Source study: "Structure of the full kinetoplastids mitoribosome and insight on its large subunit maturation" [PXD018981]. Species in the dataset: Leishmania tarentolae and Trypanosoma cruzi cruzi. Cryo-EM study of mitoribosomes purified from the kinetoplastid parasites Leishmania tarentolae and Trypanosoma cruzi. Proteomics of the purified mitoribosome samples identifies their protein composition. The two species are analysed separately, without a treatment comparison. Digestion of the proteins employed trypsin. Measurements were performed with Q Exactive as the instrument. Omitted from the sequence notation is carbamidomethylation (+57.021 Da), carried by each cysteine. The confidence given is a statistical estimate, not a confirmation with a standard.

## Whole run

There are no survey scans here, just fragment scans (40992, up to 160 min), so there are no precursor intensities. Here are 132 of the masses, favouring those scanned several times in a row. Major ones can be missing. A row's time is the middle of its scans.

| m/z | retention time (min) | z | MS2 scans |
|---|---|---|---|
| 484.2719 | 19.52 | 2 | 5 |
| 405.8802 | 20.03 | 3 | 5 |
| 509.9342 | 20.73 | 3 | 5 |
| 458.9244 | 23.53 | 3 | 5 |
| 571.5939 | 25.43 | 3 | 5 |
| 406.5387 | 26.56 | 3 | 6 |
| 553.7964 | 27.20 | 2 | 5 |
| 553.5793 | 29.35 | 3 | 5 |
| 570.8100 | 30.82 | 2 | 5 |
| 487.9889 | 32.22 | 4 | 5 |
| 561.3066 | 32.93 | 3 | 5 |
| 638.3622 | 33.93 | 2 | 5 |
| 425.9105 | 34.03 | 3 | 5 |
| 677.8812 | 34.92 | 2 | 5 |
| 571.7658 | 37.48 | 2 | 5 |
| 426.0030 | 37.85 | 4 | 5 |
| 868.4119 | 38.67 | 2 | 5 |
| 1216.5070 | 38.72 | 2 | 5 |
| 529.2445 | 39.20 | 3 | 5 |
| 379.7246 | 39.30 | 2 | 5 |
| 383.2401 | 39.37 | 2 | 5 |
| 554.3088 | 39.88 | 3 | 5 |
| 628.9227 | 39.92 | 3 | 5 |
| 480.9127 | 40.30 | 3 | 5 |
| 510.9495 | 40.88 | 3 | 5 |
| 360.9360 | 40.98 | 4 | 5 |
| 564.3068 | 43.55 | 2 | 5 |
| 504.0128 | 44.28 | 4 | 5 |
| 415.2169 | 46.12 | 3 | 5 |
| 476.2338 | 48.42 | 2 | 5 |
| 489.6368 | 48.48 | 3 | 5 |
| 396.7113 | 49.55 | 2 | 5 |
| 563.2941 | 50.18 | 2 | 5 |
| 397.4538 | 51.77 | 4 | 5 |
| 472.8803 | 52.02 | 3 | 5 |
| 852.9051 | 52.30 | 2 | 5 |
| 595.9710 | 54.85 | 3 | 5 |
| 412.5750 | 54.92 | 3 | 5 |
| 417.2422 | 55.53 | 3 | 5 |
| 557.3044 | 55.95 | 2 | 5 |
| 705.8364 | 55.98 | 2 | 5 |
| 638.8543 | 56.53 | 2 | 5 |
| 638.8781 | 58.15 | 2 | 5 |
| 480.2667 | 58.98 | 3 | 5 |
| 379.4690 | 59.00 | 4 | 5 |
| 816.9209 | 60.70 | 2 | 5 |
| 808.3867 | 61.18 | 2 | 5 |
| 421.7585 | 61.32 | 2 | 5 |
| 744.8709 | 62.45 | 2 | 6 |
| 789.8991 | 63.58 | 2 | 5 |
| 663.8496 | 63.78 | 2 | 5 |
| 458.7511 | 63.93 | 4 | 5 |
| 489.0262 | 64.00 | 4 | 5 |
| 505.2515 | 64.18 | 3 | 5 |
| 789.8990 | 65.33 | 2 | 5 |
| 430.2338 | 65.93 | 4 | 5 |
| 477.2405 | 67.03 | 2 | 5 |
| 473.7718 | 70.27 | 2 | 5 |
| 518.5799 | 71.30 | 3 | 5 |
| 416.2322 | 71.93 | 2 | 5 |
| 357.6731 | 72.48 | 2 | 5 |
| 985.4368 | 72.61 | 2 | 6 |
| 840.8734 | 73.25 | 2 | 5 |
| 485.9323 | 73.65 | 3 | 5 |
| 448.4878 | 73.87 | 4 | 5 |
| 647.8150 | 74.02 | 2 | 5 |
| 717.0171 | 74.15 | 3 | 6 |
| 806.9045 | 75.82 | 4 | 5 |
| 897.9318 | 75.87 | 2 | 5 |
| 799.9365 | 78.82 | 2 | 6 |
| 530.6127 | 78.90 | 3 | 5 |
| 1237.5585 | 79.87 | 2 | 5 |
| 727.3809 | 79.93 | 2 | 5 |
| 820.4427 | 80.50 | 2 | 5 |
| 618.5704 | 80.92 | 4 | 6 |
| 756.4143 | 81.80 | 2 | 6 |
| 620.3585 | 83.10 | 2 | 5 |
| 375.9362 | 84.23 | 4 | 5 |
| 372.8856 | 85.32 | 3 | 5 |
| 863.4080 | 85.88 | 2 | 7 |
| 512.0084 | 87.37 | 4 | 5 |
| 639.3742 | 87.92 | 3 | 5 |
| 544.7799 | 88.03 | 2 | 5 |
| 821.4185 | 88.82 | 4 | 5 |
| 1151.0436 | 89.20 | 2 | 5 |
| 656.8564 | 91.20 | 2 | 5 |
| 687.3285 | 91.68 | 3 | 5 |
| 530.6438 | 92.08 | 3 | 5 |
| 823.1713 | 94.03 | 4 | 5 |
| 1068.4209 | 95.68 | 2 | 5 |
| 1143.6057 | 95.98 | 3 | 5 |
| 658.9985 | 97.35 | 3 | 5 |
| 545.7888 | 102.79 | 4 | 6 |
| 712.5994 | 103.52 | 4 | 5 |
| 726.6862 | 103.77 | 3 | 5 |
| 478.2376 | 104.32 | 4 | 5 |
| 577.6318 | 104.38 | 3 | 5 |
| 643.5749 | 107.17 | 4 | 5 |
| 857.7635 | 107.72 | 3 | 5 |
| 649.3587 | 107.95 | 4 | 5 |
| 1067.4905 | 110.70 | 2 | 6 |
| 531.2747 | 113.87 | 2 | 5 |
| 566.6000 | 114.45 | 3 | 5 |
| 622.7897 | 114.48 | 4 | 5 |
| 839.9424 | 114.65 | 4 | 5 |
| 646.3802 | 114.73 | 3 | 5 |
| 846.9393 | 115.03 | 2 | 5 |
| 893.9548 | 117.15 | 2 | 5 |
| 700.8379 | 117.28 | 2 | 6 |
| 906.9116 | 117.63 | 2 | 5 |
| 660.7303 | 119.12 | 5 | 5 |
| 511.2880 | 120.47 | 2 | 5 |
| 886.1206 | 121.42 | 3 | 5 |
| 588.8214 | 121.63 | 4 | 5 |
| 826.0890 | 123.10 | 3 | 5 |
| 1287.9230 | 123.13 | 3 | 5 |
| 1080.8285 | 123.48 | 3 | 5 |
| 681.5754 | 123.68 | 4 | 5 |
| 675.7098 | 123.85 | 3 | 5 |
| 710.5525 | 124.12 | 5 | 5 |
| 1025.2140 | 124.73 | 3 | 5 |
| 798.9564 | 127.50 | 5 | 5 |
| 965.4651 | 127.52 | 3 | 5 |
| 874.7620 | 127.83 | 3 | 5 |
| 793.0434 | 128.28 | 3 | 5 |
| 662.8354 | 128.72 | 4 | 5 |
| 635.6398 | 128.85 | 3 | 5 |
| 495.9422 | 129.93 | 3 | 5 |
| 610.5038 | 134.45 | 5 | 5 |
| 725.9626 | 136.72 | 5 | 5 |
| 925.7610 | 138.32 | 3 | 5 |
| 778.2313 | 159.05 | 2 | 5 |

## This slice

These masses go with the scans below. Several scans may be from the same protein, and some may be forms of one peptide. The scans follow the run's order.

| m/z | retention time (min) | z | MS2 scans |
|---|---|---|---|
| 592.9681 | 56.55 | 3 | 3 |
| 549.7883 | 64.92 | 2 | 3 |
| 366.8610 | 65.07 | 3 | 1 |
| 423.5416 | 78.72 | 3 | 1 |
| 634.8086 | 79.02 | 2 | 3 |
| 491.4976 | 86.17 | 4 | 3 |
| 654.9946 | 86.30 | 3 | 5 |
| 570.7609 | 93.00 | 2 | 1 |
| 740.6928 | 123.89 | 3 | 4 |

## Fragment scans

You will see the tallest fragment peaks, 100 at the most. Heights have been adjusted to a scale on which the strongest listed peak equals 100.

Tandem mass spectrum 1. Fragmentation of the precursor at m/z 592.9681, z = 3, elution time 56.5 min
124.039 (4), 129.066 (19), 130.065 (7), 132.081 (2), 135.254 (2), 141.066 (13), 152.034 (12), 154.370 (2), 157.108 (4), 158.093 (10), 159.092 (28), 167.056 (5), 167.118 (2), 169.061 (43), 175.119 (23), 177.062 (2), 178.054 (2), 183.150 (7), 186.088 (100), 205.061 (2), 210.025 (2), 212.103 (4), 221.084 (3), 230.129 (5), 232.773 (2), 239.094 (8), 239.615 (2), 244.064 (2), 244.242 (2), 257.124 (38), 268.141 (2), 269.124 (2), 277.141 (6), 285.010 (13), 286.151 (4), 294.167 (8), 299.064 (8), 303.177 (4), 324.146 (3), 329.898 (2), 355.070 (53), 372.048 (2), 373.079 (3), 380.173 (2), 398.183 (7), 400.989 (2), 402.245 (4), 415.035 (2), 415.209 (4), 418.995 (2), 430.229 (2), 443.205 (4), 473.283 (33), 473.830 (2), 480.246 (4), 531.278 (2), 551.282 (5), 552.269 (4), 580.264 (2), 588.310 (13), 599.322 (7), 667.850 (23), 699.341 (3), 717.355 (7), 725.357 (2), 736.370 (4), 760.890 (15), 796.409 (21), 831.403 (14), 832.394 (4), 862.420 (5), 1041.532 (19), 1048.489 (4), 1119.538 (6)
What each peak is: 157.108 is y1-H2O, 158.093 is a2, 159.092 is W immonium, 169.061 is b2-NH3, 175.119 is y1, 186.088 is b2, 257.124 is b3, 286.151 is y2-NH3, 294.167 is int HR, 303.177 is y2, 324.146 is int WH, 402.245 is y3, 415.209 is a4, 443.205 is b4, 473.283 is y4, 480.246 is int WHR, 531.278 is y13³⁺, 551.282 is int AWHR, 552.269 is a5, 580.264 is b5, 588.310 is y5, 599.322 is y10²⁺, 667.850 is y11²⁺, 699.341 is y6-H2O, 717.355 is y6, 736.370 is b6, 760.890 is y12²⁺, 796.409 is y13²⁺, 831.403 is y7, 1041.532 is y9
Peptide call: GQAWHRPINEDAVQR
Match probability: 99%

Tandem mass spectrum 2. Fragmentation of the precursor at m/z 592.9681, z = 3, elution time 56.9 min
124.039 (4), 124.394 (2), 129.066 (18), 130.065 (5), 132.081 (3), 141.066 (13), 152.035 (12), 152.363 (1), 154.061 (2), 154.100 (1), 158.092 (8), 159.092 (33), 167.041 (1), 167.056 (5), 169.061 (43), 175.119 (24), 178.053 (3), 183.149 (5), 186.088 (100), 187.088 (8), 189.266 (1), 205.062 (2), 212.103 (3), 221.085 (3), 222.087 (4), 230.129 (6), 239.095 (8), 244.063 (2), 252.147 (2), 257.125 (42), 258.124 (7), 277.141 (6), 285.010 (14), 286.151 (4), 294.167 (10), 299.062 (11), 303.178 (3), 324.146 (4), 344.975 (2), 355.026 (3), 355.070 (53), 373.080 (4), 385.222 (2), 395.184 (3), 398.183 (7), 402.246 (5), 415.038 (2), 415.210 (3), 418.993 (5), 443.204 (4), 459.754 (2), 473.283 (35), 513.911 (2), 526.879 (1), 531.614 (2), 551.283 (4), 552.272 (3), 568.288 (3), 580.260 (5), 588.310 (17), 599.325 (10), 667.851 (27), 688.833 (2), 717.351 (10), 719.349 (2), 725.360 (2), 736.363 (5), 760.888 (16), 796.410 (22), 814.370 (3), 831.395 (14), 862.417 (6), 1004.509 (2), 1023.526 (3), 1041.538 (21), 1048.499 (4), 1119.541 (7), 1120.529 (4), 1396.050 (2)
Same precursor as scan 1 and at about the same time. The peaks in common include that scan's y5, y6, y7, y9, y10²⁺, y11²⁺, y12²⁺ and y13²⁺.
What each peak is: 158.092 is a2, 159.092 is W immonium, 169.061 is b2-NH3, 175.119 is y1, 186.088 is b2, 230.129 is int AW-CO, 257.125 is b3, 258.124 is int AW, 286.151 is y2-NH3, 294.167 is int HR, 303.178 is y2, 324.146 is int WH, 385.222 is y3-NH3, 395.184 is int AWH, 402.246 is y3, 415.210 is a4, 443.204 is b4, 473.283 is y4, 551.283 is int AWHR, 552.272 is a5, 580.260 is b5, 588.310 is y5, 599.325 is y10²⁺, 667.851 is y11²⁺, 717.351 is y6, 736.363 is b6, 760.888 is y12²⁺, 796.410 is y13²⁺, 814.370 is y7-NH3, 831.395 is y7, 1023.526 is y9-H2O, 1041.538 is y9
Peptide call: GQAWHRPINEDAVQR
Match probability: 99%

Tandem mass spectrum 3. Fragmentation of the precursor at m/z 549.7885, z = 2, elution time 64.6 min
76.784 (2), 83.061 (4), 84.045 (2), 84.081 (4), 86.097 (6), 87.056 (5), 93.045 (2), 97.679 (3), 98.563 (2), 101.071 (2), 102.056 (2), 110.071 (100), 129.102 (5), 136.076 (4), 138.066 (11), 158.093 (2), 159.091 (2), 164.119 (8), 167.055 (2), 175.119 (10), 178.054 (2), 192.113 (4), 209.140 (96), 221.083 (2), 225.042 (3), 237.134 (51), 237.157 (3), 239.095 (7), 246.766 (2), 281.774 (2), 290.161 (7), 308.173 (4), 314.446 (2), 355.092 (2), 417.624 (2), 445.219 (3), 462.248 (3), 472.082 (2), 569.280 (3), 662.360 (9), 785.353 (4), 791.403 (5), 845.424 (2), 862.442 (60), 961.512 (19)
What each peak is: 84.045 is E-H2O immonium, 86.097 is L/I immonium, 102.056 is E immonium, 110.071 is H immonium, 158.093 is y1-NH3, 159.091 is W immonium, 175.119 is y1, 209.140 is a2, 237.134 is b2, 290.161 is b3-H2O, 308.173 is b3, 445.219 is y3-NH3, 462.248 is y3, 662.360 is y5, 791.403 is y6, 845.424 is y7-NH3, 862.442 is y7, 961.512 is y8
Peptide call: HVAESLWTR
Match probability: 99%

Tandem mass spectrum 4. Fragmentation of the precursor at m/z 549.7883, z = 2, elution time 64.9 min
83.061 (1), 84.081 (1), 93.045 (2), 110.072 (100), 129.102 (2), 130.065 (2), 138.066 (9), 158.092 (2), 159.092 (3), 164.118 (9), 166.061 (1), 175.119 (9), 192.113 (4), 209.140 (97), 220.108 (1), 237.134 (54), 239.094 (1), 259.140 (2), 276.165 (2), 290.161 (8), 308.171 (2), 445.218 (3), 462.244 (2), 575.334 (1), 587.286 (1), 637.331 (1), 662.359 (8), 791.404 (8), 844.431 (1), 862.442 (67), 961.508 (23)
Same precursor as scan 3 and at about the same time. Recurring here: scan 3's b2, b3, y1, y3, y5, y6, y7 and y8.
What each peak is: 110.072 is H immonium, 158.092 is y1-NH3, 159.092 is W immonium, 175.119 is y1, 209.140 is a2, 237.134 is b2, 259.140 is y2-NH3, 276.165 is y2, 290.161 is b3-H2O, 308.171 is b3, 445.218 is y3-NH3, 462.244 is y3, 575.334 is y4, 637.331 is b6, 662.359 is y5, 791.404 is y6, 844.431 is y7-H2O, 862.442 is y7, 961.508 is y8
Peptide call: HVAESLWTR
Match probability: 99%

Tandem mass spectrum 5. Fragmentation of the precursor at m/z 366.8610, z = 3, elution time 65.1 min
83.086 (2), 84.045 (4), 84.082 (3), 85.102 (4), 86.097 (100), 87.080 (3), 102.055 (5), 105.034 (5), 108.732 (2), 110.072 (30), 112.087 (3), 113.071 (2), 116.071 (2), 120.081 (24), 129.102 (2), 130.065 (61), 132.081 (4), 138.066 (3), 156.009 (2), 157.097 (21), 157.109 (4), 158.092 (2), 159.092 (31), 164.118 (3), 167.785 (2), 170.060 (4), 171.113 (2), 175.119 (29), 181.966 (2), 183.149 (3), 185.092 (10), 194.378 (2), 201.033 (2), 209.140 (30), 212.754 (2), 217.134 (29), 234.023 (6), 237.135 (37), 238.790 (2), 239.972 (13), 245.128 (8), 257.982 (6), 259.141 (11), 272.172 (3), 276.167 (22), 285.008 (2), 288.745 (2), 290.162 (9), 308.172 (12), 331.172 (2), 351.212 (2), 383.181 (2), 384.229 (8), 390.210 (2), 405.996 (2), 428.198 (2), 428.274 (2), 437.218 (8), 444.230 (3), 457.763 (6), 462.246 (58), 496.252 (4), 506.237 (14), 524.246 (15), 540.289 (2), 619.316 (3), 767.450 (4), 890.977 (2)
Same neutral mass as scan 4, at another charge and at about the same time. Recurring here: that scan's b2, b3, y1, y2 and y3.
What each peak is: 84.045 is E-H2O immonium, 86.097 is L/I immonium, 102.055 is E immonium, 110.072 is H immonium, 112.087 is R-NH3 immonium, 157.109 is y1-H2O, 158.092 is y1-NH3, 159.092 is W immonium, 171.113 is int VA, 175.119 is y1, 209.140 is a2, 237.135 is b2, 259.141 is y2-NH3, 276.167 is y2, 290.162 is b3-H2O, 308.172 is b3, 437.218 is b4, 462.246 is y3, 496.252 is a5, 506.237 is b5-H2O, 524.246 is b5, 619.316 is b6-H2O
Peptide call: HVAESLWTR
Match probability: 99%

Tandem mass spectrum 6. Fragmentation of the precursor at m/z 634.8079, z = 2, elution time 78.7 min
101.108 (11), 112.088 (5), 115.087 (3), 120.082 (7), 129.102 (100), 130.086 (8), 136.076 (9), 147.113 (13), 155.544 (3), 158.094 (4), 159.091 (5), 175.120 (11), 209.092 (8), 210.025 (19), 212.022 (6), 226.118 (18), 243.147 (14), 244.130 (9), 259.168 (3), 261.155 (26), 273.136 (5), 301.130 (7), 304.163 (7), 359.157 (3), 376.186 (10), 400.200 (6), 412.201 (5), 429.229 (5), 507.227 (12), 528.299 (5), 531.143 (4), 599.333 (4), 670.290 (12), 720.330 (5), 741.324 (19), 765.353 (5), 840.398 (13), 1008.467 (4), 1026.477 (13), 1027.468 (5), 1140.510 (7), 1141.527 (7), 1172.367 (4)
What each peak is: 101.108 is a1, 129.102 is y1-H2O, 130.086 is y1-NH3, 136.076 is Y immonium, 147.113 is y1, 159.091 is W immonium, 226.118 is b2-NH3, 243.147 is b2, 244.130 is y2-NH3, 261.155 is y2, 273.136 is int NW-CO, 301.130 is int NW, 359.157 is y3-NH3, 376.186 is y3, 400.200 is int NWV, 412.201 is b3-NH3, 429.229 is b3, 507.227 is y4, 528.299 is b4, 599.333 is b5, 670.290 is y5, 741.324 is y6, 840.398 is y7, 1008.467 is b8, 1026.477 is y8, 1140.510 is y9
Peptide call: KNWVAYMDNK
Match probability: 99%

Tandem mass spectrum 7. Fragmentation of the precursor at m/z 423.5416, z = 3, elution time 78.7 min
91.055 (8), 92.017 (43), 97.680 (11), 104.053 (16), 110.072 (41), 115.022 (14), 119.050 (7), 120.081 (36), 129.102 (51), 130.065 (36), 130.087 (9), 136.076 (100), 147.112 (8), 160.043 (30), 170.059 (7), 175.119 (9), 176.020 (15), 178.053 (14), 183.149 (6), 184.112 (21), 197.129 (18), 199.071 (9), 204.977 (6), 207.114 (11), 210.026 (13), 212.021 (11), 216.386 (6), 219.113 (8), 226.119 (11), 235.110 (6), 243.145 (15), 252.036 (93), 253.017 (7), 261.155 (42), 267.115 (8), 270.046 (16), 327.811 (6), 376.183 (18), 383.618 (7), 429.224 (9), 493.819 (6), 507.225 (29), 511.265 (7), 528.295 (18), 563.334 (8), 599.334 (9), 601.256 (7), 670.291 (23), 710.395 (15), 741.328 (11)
Same neutral mass as scan 6, in a different charge state and at about the same time. The peaks in common include scan 6's b4, b5, y1, y2, y3, y4, y5 and y6.
What each peak is: 104.053 is M immonium, 129.102 is y1-H2O, 130.087 is y1-NH3, 136.076 is Y immonium, 147.112 is y1, 226.119 is b2-NH3, 243.145 is b2, 261.155 is y2, 376.183 is y3, 429.224 is b3, 507.225 is y4, 511.265 is b4-NH3, 528.295 is b4, 599.334 is b5, 670.291 is y5, 741.328 is y6
Peptide call: KNWVAYMDNK
Match probability: 99%

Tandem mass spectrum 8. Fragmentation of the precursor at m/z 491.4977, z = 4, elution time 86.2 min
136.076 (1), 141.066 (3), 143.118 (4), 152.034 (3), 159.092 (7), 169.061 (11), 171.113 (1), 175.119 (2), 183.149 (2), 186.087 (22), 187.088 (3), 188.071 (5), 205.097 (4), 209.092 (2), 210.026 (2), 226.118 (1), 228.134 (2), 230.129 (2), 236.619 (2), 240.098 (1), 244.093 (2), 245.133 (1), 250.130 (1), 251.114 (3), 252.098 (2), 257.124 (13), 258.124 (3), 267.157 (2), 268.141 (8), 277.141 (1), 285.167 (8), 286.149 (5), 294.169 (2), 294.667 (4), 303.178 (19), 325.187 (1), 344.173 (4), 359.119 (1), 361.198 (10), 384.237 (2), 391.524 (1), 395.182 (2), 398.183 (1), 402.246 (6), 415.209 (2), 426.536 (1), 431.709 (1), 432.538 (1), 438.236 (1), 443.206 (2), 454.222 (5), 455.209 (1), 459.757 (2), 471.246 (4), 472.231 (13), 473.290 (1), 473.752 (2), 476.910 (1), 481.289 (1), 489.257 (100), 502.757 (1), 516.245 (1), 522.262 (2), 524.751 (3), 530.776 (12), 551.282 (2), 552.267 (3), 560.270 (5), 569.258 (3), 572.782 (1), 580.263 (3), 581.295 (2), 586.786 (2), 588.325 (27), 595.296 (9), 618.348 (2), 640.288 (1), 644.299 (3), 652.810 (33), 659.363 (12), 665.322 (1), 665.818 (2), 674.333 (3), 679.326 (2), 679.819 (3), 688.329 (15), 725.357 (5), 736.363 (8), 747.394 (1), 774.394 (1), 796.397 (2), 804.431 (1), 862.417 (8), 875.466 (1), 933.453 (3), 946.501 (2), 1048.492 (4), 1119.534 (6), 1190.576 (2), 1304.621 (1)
Compared with scan 1, the neutral mass is about 186.08 Da heavier. The peaks in common include that scan's b2, b3, b4, b5 and b6. Moved by the same mass: scan 1's y1 to 361.198 (y2 here), y2 to 489.257 (y3 here), y3 to 588.325 (y4 here), y4 to 659.363 (y5 here), y5 to 774.394 (y6 here).
What each peak is: 143.118 is int AV-CO, 159.092 is W immonium, 169.061 is b2-NH3, 171.113 is int AV, 186.087 is b2, 187.088 is y1-H2O, 205.097 is y1, 228.134 is int IN, 230.129 is int AW-CO, 236.619 is y3-NH3²⁺, 240.098 is b3-NH3, 244.093 is int NE, 245.133 is y3²⁺, 257.124 is b3, 258.124 is int AW, 285.167 is int QR, 294.169 is int HR, 294.667 is y4²⁺, 325.187 is int PIN, 344.173 is y2-NH3, 359.119 is int NED, 361.198 is y2, 384.237 is int VQR, 395.182 is int AWH, 415.209 is a4, 443.206 is b4, 471.246 is y3-H2O, 472.231 is y3-NH3, 473.752 is b8²⁺, 481.289 is int RPIN, 489.257 is y3, 522.262 is b9-NH3²⁺, 530.776 is b9²⁺, 551.282 is int AWHR, 552.267 is a5, 569.258 is int PINED, 580.263 is b5, 586.786 is b10-NH3²⁺, 588.325 is y4, 595.296 is b10²⁺, 644.299 is b11-NH3²⁺, 652.810 is b11²⁺, 659.363 is y5, 679.326 is b12-H2O²⁺, 679.819 is b12-NH3²⁺, 688.329 is b12²⁺, 736.363 is b6, 774.394 is y6, 946.501 is b8, 1304.621 is b11
Peptide call: GQAWHRPINEDAVQRW
Match probability: 99%

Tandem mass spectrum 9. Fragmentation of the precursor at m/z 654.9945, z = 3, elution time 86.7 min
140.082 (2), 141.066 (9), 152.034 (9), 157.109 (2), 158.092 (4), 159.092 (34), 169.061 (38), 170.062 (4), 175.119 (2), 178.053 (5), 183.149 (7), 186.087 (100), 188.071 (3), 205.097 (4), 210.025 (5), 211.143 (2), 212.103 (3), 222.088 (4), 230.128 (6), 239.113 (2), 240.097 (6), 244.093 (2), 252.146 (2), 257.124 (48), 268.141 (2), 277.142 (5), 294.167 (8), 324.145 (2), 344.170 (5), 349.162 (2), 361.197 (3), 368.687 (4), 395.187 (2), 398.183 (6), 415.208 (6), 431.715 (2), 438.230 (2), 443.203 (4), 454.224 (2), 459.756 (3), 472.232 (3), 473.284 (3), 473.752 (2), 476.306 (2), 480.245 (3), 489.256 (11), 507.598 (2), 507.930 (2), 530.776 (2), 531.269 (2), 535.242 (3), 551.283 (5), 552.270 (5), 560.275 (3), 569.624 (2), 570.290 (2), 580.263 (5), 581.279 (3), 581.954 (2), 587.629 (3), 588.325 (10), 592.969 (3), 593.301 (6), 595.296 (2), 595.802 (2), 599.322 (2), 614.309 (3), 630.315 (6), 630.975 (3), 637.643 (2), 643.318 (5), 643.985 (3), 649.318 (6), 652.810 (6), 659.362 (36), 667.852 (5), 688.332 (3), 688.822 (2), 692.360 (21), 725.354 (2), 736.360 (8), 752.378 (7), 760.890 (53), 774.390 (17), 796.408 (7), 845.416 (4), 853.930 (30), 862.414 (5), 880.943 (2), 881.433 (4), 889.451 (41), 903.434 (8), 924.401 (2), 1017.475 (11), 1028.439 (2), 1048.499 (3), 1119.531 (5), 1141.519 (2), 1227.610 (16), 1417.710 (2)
Same neutral mass as scan 8, at another charge and at about the same time. Recurring here: scan 8's b11²⁺, b12²⁺, y1, y2, y3, y4, y5 and y6.
What each peak is: 158.092 is a2, 159.092 is W immonium, 169.061 is b2-NH3, 170.062 is b2-NH3 M+1, 183.149 is int PI-CO, 186.087 is b2, 205.097 is y1, 211.143 is int PI, 239.113 is b3-H2O, 240.097 is b3-NH3, 244.093 is int NE, 257.124 is b3, 294.167 is int HR, 324.145 is int WH, 344.170 is y2-NH3, 361.197 is y2, 368.687 is b6²⁺, 415.208 is a4, 443.203 is b4, 472.232 is y3-NH3, 473.752 is b8²⁺, 480.245 is int WHR, 489.256 is y3, 530.776 is b9²⁺, 551.283 is int AWHR, 552.270 is a5, 569.624 is y13³⁺, 580.263 is b5, 588.325 is y4, 593.301 is y14³⁺, 595.296 is b10²⁺, 595.802 is b10²⁺ M+1, 614.309 is y10²⁺, 649.318 is parent-NH3³⁺, 652.810 is b11²⁺, 659.362 is y5, 688.332 is b12²⁺, 692.360 is y11²⁺, 736.360 is b6, 752.378 is y12-NH3²⁺, 760.890 is y12²⁺, 774.390 is y6, 845.416 is y13-NH3²⁺, 853.930 is y13²⁺, 889.451 is y14²⁺, 903.434 is y7, 1017.475 is y8, 1227.610 is y10
Peptide call: GQAWHRPINEDAVQRW
Match probability: 99%

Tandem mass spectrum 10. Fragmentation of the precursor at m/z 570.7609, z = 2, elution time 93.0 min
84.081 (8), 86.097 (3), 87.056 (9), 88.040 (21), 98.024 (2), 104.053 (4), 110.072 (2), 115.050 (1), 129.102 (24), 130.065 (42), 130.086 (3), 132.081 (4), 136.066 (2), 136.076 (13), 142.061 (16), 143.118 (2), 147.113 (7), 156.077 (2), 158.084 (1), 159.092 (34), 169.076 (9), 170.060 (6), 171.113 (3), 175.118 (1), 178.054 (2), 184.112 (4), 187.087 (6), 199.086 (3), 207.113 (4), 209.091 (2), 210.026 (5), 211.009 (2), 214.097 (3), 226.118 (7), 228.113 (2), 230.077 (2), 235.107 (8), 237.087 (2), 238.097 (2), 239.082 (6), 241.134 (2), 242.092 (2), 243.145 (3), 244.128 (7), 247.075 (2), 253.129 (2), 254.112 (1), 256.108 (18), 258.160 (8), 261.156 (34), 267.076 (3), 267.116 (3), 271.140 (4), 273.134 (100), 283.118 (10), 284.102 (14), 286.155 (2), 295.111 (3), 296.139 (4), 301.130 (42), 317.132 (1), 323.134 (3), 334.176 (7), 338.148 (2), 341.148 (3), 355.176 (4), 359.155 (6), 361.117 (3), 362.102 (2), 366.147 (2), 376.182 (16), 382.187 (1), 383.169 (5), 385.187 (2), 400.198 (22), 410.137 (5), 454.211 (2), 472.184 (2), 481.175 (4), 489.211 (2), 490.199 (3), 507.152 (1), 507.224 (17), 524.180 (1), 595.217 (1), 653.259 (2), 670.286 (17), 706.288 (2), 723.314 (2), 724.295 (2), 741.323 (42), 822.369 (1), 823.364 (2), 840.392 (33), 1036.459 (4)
Against scan 6, this peptide measures about 128.09 Da lighter. Recurring here: scan 6's y1, y2, y3, y4, y5, y6 and y7. Moved by the same mass: that scan's b3 to 301.130 (b2 here), b4 to 400.198 (b3 here).
What each peak is: 84.081 is K-NH3 immonium, 87.056 is a1, 88.040 is D immonium, 104.053 is M immonium, 129.102 is y1-H2O, 130.086 is y1-NH3, 136.076 is Y immonium, 143.118 is int VA-CO, 147.113 is y1, 159.092 is W immonium, 171.113 is int VA, 207.113 is int AY-CO, 230.077 is int DN, 235.107 is int AY, 243.145 is y2-H2O, 244.128 is y2-NH3, 247.075 is int MD, 254.112 is y4²⁺, 258.160 is int WV-CO, 261.156 is y2, 267.116 is int YM-CO, 273.134 is a2, 283.118 is b2-H2O, 284.102 is b2-NH3, 286.155 is int WV, 295.111 is int YM, 301.130 is b2, 334.176 is int VAY, 359.155 is y3-NH3, 361.117 is int MDN, 366.147 is int AYM, 376.182 is y3, 382.187 is b3-H2O, 383.169 is b3-NH3, 400.198 is b3, 410.137 is int YMD, 454.211 is b4-NH3, 481.175 is int AYMD, 489.211 is y4-H2O, 490.199 is y4-NH3, 507.224 is y4, 524.180 is int YMDN, 653.259 is y5-NH3, 670.286 is y5, 723.314 is y6-H2O, 724.295 is y6-NH3, 741.323 is y6, 823.364 is y7-NH3, 840.392 is y7
Peptide call: NWVAYMDNK
Match probability: 99%

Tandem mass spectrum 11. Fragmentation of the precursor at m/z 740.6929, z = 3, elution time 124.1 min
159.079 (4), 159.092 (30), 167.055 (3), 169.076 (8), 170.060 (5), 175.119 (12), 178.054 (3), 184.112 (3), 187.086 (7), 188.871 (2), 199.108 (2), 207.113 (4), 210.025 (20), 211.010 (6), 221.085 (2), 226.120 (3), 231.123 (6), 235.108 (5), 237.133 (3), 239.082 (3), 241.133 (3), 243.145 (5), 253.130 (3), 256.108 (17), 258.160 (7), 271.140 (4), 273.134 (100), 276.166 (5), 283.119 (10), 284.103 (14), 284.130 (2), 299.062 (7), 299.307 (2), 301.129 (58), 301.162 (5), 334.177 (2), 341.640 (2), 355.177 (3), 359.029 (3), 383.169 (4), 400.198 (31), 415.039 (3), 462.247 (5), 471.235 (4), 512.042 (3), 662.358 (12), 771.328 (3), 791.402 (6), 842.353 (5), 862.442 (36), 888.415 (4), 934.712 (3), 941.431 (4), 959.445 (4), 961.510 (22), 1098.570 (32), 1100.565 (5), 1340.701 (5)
Relative to scan 10, the neutral mass is about 1079.55 Da heavier. Shared peaks include that scan's b2 and b3. Shifted by that mass: that scan's y2 to 1340.701 (y11 here).
What each peak is: 159.092 is W immonium, 175.119 is y1, 207.113 is int AY-CO, 235.108 is int AY, 237.133 is int HV, 243.145 is int NK, 273.134 is a2, 276.166 is y2, 283.119 is b2-H2O, 284.103 is b2-NH3, 301.129 is b2, 334.177 is int VAY, 383.169 is b3-NH3, 400.198 is b3, 462.247 is y3, 471.235 is b4, 662.358 is y5, 791.402 is y6, 862.442 is y7, 961.510 is y8, 1098.570 is y9, 1340.701 is y11
Peptide call: NWVAYMDNKHVAESLWTR
Match probability: 98%

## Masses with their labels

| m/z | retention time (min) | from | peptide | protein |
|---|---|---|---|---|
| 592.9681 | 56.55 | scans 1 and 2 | GQAWHRPINEDAVQR | Uncharacterized protein (A0A640KGV0) |
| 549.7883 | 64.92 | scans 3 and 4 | HVAESLWTR | Uncharacterized protein (A0A640KGV0) |
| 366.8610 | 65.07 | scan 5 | HVAESLWTR | Uncharacterized protein (A0A640KGV0) |
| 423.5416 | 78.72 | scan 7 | KNWVAYMDNK | Uncharacterized protein (A0A640KGV0) |
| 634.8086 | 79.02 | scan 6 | KNWVAYMDNK | Uncharacterized protein (A0A640KGV0) |
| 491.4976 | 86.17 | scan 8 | GQAWHRPINEDAVQRW | Uncharacterized protein (A0A640KGV0) |
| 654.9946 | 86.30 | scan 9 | GQAWHRPINEDAVQRW | Uncharacterized protein (A0A640KGV0) |
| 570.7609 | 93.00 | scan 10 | NWVAYMDNK | Uncharacterized protein (A0A640KGV0) |
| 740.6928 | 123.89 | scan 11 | NWVAYMDNKHVAESLWTR | Uncharacterized protein (A0A640KGV0) |

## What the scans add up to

- Scans 1, 2, 3, 4, 5, 6, 7, 8, 9, 10 and 11: 6 peptides of Uncharacterized protein (LtaPh_2206691, A0A640KGV0). These scans cover residues 252-270 and 287-302 of its 302 residues.